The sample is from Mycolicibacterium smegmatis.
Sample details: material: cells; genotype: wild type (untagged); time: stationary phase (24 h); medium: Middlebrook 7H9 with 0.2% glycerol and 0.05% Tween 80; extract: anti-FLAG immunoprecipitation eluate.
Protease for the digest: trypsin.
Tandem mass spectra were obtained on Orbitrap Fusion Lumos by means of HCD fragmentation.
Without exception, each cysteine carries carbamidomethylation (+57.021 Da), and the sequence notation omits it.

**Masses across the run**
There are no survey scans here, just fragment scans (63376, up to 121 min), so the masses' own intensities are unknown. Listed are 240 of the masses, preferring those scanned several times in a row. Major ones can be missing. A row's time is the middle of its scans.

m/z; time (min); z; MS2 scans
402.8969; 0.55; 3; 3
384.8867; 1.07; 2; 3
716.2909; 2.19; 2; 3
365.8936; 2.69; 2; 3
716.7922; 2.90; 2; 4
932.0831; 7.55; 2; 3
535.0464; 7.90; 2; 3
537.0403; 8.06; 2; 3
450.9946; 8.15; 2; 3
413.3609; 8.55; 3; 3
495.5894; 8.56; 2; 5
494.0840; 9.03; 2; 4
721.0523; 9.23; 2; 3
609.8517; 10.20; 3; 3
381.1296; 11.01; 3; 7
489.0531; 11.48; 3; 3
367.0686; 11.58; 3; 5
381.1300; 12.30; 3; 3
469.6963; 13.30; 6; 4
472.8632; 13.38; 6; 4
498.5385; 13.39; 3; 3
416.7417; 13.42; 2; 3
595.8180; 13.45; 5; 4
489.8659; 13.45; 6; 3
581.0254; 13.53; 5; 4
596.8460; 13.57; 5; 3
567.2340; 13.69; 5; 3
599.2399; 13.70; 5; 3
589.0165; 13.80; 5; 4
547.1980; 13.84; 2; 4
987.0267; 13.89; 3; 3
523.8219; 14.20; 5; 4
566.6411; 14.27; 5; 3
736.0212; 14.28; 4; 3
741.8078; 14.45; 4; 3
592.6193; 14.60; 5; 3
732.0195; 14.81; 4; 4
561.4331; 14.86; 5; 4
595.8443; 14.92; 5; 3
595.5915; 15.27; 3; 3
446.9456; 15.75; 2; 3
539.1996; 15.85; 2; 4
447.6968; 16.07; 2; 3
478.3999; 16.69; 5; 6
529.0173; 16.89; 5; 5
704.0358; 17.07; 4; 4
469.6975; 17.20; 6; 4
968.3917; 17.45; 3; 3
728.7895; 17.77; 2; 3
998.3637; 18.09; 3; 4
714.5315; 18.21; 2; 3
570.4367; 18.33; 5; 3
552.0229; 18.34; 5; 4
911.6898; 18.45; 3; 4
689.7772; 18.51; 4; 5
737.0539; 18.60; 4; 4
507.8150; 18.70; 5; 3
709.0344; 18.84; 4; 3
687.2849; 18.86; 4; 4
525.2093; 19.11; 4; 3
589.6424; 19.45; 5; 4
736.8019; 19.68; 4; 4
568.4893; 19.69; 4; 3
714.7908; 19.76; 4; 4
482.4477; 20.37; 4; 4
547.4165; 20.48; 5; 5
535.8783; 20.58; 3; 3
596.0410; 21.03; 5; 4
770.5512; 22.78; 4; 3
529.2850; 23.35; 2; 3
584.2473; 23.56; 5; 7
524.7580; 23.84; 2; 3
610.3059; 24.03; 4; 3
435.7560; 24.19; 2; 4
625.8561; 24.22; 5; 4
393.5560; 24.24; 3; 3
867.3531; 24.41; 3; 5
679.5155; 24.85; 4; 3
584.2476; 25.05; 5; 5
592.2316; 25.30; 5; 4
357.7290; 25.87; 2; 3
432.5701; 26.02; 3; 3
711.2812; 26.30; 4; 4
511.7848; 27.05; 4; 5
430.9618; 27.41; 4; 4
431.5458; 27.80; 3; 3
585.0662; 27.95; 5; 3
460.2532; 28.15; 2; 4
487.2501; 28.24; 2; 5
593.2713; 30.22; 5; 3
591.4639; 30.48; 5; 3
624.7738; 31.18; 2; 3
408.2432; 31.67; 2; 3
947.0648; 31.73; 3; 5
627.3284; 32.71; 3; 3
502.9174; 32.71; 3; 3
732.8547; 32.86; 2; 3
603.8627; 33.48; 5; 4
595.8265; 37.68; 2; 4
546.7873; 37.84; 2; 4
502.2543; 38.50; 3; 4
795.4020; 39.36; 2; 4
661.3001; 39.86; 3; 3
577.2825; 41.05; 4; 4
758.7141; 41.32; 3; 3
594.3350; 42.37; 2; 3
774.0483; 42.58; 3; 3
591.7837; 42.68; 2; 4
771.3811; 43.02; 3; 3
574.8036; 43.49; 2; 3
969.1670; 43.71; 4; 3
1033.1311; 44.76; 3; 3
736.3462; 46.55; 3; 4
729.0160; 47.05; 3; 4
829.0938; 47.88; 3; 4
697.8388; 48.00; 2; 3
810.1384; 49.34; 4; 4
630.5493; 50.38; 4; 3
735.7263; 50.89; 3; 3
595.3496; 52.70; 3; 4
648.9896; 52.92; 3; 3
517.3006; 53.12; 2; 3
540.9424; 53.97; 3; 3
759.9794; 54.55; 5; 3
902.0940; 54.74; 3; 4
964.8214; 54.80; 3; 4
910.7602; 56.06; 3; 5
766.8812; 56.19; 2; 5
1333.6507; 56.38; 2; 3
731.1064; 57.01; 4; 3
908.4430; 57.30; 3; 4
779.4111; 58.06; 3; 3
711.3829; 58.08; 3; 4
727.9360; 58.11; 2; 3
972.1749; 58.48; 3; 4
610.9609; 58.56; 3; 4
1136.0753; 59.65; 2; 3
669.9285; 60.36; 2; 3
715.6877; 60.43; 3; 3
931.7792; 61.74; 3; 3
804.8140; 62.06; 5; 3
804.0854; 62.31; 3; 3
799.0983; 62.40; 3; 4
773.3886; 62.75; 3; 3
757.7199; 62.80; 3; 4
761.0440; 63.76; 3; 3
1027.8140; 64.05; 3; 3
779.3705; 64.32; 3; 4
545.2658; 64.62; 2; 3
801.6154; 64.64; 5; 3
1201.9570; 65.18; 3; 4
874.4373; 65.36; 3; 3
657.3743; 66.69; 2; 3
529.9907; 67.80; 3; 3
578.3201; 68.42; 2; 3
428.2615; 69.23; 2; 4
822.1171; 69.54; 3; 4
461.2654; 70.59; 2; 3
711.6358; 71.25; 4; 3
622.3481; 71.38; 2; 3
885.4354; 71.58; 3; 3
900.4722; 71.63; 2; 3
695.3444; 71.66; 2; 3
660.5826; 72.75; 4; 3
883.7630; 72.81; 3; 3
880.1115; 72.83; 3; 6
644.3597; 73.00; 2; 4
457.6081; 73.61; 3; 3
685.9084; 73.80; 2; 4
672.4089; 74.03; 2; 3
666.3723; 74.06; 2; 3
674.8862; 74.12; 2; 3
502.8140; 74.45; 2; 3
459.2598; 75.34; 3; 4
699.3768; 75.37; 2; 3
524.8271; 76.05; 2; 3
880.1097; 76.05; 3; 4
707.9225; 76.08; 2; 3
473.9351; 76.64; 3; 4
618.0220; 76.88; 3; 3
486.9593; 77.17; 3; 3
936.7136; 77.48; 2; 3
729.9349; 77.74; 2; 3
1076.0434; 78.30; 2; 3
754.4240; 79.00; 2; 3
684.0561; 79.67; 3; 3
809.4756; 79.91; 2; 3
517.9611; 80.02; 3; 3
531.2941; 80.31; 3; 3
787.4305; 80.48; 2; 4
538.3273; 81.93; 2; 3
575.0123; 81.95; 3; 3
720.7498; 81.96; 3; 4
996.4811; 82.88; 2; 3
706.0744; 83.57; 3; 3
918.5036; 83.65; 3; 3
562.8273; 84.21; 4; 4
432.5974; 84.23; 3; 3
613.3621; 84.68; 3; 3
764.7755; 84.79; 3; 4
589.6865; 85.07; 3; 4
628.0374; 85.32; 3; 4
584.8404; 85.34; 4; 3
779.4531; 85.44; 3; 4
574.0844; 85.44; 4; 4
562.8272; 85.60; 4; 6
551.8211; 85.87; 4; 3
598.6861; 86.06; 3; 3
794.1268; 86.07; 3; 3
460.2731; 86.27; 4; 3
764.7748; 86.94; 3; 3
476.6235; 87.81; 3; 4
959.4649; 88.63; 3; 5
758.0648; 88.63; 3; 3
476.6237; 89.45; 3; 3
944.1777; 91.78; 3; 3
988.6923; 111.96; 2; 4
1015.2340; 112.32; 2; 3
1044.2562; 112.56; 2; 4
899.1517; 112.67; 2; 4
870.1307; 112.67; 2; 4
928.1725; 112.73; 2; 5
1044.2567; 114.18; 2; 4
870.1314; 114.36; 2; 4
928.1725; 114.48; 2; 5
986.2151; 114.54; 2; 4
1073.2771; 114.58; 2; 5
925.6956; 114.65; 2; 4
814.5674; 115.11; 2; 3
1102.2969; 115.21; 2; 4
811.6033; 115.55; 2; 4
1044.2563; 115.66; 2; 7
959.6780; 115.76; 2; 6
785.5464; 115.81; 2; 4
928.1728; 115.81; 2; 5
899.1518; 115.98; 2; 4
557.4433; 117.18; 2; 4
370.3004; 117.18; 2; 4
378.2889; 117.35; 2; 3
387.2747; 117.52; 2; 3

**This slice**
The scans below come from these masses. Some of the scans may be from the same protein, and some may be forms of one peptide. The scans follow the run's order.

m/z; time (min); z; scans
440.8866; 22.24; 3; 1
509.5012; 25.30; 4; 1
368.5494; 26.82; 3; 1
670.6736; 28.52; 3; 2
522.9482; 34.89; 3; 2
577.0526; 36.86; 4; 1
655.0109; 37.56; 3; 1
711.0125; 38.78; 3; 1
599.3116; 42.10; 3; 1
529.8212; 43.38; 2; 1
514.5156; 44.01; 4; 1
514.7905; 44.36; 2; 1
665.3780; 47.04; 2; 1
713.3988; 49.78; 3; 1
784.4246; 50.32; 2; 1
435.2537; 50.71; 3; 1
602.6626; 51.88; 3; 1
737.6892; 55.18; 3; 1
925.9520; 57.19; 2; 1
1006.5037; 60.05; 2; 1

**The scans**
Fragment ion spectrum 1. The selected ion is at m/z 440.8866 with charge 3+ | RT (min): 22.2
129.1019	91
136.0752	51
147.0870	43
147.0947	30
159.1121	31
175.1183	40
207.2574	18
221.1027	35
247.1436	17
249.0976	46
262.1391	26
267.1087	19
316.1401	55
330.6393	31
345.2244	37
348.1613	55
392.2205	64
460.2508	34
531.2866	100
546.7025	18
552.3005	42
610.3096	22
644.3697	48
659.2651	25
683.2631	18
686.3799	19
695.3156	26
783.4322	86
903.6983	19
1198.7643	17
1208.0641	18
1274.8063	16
Peak labels:
y1	175.12
y3	345.22
y4	460.25
y5	531.29
y6	644.37
b2	267.11
b2-H2O	249.10
b5-H2O	659.27
Possible peptides:
- EHWSHLADAVR	0.99

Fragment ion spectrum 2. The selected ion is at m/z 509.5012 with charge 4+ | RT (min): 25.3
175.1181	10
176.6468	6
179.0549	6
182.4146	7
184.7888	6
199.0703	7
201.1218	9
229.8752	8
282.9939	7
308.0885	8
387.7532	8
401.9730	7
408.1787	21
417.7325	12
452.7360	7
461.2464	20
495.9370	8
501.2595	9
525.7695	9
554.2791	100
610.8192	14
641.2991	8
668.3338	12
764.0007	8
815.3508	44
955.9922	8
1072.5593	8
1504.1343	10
Peak labels:
y1	175.12
y7++	417.73
y8++	461.25
y9++	525.77
y10++	554.28
y11++	610.82
y12++	668.33
y17+++	641.30
b7	815.35
b7++	408.18
y8-NH3++	452.74
Possible peptides:
- LGRDEEDIGESPTSAFRR	0.90

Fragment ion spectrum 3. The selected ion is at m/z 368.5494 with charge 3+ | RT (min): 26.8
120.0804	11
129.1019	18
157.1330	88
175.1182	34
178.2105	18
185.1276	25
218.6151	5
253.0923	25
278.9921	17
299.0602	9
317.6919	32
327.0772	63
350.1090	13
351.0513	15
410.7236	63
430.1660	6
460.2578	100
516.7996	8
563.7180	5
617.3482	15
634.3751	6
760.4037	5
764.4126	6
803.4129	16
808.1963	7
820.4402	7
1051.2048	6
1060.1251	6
Peak labels:
y1	175.12
y5	634.38
y5++	317.69
y7	820.44
y7++	410.72
y8++	460.26
y9++	516.80
b2	185.13
y5-NH3	617.35
y7-NH3	803.41
a2	157.13
Imm-F	120.08
Possible peptides:
- ALVGEGVFRR	0.99

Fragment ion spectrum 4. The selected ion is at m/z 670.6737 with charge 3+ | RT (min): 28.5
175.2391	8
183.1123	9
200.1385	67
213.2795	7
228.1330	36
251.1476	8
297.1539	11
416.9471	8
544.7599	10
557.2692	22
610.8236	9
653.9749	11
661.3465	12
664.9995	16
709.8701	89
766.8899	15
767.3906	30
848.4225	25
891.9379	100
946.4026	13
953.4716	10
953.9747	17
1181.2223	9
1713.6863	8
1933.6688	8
Peak labels:
y12++	610.82
y13++	661.35
y14++	709.87
y15++	766.89
y16++	848.42
y17++	891.94
b2	228.13
b3-H2O	297.15
a2	200.14
parent-NH3+++	665.00
Possible peptides:
- NLSYNPTGSGAGREQFIAK	0.90

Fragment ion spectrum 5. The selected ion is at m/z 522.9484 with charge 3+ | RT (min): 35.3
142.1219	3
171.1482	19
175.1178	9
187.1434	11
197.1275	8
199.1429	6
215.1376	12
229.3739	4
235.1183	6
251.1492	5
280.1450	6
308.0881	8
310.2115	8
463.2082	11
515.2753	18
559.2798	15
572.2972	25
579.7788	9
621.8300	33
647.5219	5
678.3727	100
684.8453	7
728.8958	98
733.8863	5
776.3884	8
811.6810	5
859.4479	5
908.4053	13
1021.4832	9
Peak labels:
y1	175.12
y5	559.28
y5++	280.15
y8	908.41
y9	1021.48
y10++	579.78
y12++	684.85
b2	199.14
a2	171.15
Possible peptides:
- VVLPHLYGEPGETR	0.90

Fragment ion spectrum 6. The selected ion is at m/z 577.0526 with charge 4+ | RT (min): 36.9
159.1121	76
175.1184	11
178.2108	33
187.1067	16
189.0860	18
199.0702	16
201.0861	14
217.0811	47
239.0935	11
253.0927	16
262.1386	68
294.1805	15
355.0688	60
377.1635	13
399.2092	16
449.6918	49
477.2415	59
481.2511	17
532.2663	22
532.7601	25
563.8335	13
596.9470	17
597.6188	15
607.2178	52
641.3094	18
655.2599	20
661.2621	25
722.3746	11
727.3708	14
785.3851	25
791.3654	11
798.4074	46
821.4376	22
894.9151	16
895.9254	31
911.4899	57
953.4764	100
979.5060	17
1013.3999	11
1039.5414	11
Peak labels:
y1	175.12
y3	399.21
y7	785.39
y9	953.48
y9++	477.24
y12++	641.31
b7	727.37
b8	798.41
b9	911.49
y10-H2O++	532.27
y10-NH3++	532.76
b5-H2O	481.25
Possible peptides:
- AAAERLDALLAEQPASAEVSHR	0.90

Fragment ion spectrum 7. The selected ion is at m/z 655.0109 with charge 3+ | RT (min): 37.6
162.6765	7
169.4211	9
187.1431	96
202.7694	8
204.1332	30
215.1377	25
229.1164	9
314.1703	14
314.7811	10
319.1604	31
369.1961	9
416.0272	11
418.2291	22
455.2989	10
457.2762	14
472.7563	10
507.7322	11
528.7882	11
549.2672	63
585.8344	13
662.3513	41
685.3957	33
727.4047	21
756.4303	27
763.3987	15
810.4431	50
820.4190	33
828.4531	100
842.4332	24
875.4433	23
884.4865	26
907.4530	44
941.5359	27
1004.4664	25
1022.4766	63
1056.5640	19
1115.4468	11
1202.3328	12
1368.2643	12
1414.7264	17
Peak labels:
y2	204.13
y3	319.16
y4	418.23
y5	549.27
y6	662.35
y7	763.40
y8	820.42
y9	907.45
y10	1022.48
b2	215.14
b6	727.40
b7	828.45
b8	941.54
b9	1056.56
b9++	528.79
y10-H2O	1004.47
b7-H2O	810.44
a2	187.14
int. ID	229.12
Possible peptides:
- TINRLETIDSGTIMVDGK	0.99
Probably co-isolated: ALELQAPSVVQR (2+), giving b3 314.17, y6 685.40, y7 756.43, y8 884.49

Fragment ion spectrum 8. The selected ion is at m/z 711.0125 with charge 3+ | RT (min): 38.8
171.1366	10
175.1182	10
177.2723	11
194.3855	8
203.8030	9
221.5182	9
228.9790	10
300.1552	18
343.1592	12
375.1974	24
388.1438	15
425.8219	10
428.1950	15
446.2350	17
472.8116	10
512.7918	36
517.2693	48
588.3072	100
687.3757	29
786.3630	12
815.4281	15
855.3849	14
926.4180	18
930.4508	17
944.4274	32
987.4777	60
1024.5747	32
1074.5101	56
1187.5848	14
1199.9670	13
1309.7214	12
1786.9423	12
Peak labels:
y1	175.12
y3	375.20
y4	446.24
y5	517.27
y6	588.31
y7	687.38
y8	815.43
y9	930.45
y10	987.48
y11	1074.51
y12	1187.58
b3	343.16
b8	786.36
b10	944.43
b9-H2O	855.38
b10-H2O	926.42
int. DIA	300.16
int. SGDQ	388.14
Possible peptides:
- QVDIAGSDSALSGDQVAAAAER	0.99

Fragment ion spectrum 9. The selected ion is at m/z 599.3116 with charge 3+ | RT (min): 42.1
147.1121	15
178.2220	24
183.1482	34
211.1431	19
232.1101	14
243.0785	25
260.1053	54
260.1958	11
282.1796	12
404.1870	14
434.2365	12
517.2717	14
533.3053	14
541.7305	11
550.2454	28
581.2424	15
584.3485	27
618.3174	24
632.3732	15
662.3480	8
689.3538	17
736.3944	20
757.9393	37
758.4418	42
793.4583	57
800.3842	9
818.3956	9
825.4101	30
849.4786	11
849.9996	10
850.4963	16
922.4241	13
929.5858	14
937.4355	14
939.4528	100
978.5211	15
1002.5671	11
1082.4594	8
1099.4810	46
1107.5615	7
Peak labels:
y3	404.19
y4	517.27
y5	618.32
y6	689.35
y7	818.40
b7	736.39
b8	849.48
b9	978.52
b10	1107.56
y7-H2O	800.38
Possible peptides:
- TVLHGLDLEEATLNRD	0.90

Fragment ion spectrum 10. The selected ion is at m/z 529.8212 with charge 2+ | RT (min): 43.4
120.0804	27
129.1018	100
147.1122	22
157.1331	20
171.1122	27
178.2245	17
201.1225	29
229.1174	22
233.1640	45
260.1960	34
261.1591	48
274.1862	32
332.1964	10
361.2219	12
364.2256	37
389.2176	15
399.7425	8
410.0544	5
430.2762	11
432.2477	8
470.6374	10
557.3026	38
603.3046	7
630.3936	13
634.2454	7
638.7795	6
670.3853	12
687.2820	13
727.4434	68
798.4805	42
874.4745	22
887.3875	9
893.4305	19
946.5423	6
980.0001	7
Peak labels:
y4	430.28
y6	630.39
y7	727.44
y7++	364.23
y8	798.48
y8++	399.74
b2	261.16
b3	332.20
a2	233.16
Imm-F	120.08
Possible peptides:
- LFAPTVAALR	0.80
Probably co-isolated: LAGFLPADVR (2+), giving y2 274.19, b4 389.22, y5 557.30, y6 670.39, y8 874.47

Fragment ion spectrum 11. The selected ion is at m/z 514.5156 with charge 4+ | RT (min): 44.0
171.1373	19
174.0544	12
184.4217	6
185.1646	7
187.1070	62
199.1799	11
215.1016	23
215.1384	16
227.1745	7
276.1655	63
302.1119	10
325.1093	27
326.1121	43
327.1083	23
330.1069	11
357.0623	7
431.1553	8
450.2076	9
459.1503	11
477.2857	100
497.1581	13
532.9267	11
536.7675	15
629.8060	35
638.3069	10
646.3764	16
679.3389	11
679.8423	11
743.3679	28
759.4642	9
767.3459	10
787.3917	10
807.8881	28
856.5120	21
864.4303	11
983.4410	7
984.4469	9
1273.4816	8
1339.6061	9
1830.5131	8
Peak labels:
y2	276.17
y9++	536.77
y10++	629.81
y11++	679.34
y12++	743.37
y13++	807.89
y14++	864.43
b2	215.10
a2	187.11
y11++ isotope	679.84
Possible peptides:
- DVLLEQVWGYRHPADTR	0.99

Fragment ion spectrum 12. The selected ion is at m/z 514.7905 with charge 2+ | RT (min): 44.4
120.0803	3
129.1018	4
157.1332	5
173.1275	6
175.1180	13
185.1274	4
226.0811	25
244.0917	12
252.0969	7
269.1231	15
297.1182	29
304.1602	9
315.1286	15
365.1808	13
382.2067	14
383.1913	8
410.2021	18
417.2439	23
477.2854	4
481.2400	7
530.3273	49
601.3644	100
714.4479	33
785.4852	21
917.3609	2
Peak labels:
y1	175.12
y2	304.16
y3	417.24
y4	530.33
y5	601.36
y6	714.45
y7	785.49
b2	244.09
b3	315.13
b2-H2O	226.08
b3-H2O	297.12
b4-H2O	410.20
b5-H2O	481.24
int. AL-CO	157.13
int. AL	185.13
Possible peptides:
- ENALALLER	0.99

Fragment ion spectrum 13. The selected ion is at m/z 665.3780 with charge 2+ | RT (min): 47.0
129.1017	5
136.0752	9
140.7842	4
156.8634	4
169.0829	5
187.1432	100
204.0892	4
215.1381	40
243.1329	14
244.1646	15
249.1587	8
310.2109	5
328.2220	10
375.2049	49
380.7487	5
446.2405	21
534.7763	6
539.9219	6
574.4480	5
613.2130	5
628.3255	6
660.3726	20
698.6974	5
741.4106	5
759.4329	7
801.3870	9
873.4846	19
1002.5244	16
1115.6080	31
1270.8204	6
Peak labels:
y3	375.20
y4	446.24
y6	660.37
y7	759.43
y8	873.48
y9	1002.52
y10	1115.61
b2	215.14
b3	328.22
y1-H2O	129.10
b3-H2O	310.21
a2	187.14
int. LE	243.13
Possible peptides:
- TILENVTLAPMK	0.99

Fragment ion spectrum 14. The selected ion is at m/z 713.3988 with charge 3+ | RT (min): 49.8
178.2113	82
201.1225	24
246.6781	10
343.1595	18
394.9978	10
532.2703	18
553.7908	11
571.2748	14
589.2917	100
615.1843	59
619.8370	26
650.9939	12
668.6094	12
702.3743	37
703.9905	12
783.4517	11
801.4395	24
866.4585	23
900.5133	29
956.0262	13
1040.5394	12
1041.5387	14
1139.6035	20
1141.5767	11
Peak labels:
y6	532.27
y7	589.29
y8	702.37
y9	801.44
y10	900.51
b3	343.16
b5	571.27
b10	1040.54
b11	1139.60
b12++	619.84
a2	201.12
b10 isotope	1041.54
Possible peptides:
- DINLDVGKGQVVVVLGPSGSGK	0.90

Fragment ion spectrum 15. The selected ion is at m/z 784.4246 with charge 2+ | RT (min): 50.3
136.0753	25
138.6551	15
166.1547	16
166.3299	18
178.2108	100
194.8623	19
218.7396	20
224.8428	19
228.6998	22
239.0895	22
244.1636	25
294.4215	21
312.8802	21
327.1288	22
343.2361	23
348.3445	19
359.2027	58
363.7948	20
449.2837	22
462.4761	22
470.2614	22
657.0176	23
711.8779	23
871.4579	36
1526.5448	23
Peak labels:
y3	359.20
y8	871.46
b5	470.26
y13-NH3++	711.88
Possible peptides:
- GAVLEQVVNDALPSR	0.60

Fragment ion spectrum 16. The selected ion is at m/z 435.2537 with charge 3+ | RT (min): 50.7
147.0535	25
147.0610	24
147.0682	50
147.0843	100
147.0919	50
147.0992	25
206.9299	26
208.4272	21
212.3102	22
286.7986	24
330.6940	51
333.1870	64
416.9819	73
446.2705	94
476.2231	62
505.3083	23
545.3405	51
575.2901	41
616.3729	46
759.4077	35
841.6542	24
Peak labels:
y3	333.19
y4	446.27
y5	545.34
y6	616.37
b4	476.22
b5	575.29
b7	759.41
Possible peptides:
- GFRDVIAVLSAR	0.99

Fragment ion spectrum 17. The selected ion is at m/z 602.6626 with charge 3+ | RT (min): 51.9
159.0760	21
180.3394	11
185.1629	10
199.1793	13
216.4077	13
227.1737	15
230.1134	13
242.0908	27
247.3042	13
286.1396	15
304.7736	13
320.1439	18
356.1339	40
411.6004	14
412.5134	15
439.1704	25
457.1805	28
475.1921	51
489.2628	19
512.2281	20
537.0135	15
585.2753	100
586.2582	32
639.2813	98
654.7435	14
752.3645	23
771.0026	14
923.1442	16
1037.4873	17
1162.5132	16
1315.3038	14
Peak labels:
y5	639.28
y5++	320.14
y6	752.36
y9	1037.49
b2	159.08
b3	230.11
int. VEG	286.14
Possible peptides:
- TGATLLLVEGVIPDHDR	0.90

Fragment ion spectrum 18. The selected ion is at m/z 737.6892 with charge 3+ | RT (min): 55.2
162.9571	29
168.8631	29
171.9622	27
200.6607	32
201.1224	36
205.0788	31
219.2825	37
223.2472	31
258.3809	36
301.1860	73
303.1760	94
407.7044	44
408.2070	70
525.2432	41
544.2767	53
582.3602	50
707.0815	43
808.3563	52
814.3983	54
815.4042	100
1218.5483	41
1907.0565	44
Peak labels: none
Possible peptides: unknown

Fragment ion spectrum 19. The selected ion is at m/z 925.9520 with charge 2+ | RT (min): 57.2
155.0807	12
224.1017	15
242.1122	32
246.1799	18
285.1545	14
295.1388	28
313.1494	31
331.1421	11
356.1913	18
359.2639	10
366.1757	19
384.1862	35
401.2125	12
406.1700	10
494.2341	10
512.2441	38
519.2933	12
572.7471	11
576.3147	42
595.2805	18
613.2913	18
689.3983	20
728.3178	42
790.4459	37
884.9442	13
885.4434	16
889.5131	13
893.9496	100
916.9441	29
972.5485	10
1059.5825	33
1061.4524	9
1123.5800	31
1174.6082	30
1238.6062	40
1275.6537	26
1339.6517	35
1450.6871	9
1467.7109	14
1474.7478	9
Peak labels:
y2	246.18
y3	359.26
y4	519.29
y5	576.31
y6	689.40
y7	790.45
y8	889.51
b11	1061.45
parent-H2O++	916.94
int. LGC	331.14
Possible peptides:
- PVCGDTTGSSVTLGCLVK	0.90

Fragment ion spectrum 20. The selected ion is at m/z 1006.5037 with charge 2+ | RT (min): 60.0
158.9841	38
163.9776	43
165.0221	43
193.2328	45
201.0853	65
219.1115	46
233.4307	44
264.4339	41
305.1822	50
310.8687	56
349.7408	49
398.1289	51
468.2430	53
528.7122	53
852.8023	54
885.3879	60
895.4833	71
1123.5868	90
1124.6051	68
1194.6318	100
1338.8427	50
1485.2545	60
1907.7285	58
Peak labels:
y3	305.18
y4	468.24
y8	895.48
y10	1123.59
y11	1194.63
b2	219.11
Possible peptides:
- FAAEGNDLALDLNSLYGTK	0.90

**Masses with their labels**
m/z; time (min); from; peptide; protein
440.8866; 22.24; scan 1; EHWSHLADAVR; Hydroxyneurosporene-O-methyltransferase (I7G1N9)
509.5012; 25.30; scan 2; LGRDEEDIGESPTSAFRR; Na+/H+ antiporter (A0QQI2)
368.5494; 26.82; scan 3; ALVGEGVFRR; Hydroxyneurosporene-O-methyltransferase (I7G1N9)
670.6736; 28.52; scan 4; NLSYNPTGSGAGREQFIAK; pstS
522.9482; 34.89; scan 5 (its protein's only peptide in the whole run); VVLPHLYGEPGETR; Conserved transmembrane protein (I7FFB0) (rests on one peptide)
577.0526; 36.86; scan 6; AAAERLDALLAEQPASAEVSHR; Na+/H+ antiporter (A0QQI2)
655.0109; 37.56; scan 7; TINRLETIDSGTIMVDGK; ABC-type polar-amino-acid transporter (I7G996)
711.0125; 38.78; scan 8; QVDIAGSDSALSGDQVAAAAER; pstS
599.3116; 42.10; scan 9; TVLHGLDLEEATLNRD; Na+/H+ antiporter (A0QQI2)
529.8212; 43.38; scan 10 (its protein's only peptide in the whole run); LFAPTVAALR (uncertain); ABC transporter, permease protein (A0QPX2), if the peptide is right (rests on one peptide)
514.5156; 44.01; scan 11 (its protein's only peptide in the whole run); DVLLEQVWGYRHPADTR; mtrA (rests on one peptide)
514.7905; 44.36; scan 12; ENALALLER; ABC-type polar-amino-acid transporter (I7G996)
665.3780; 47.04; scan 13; TILENVTLAPMK; ABC-type polar-amino-acid transporter (I7G996)
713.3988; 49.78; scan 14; DINLDVGKGQVVVVLGPSGSGK; ABC-type polar-amino-acid transporter (I7G996)
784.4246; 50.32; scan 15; GAVLEQVVNDALPSR (uncertain); tig, if the peptide is right
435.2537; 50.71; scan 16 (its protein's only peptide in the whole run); GFRDVIAVLSAR; Transcriptional regulator, putative (A0QXM9) (rests on one peptide)
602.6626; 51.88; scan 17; TGATLLLVEGVIPDHDR; Hydroxyneurosporene-O-methyltransferase (I7G1N9)
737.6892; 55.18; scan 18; no label; -
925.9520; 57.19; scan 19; PVCGDTTGSSVTLGCLVK; -
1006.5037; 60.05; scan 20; FAAEGNDLALDLNSLYGTK; pstS

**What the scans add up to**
- Scans 1, 3 and 17: 3 peptides of Hydroxyneurosporene-O-methyltransferase (MSMEI_0360, I7G1N9). These scans cover residues 88-97, 134-144 and 292-308 of its 362 residues.
- Scans 2, 6 and 9: 3 peptides of Na+/H+ antiporter (MSMEG_0764, A0QQI2). These scans cover residues 425-446, 466-483 and 512-527 of its 527 residues.
- Scans 4, 8 and 20: 3 peptides of Phosphate-binding protein (pstS, A0R4C3). These scans cover residues 87-127 and 293-311 of its 378 residues.
- Scans 7, 12, 13 and 14: 4 peptides of ABC-type polar-amino-acid transporter (MSMEI_2661, I7G996). These scans cover residues 38-59, 65-82, 112-123 and 134-142 of its 261 residues.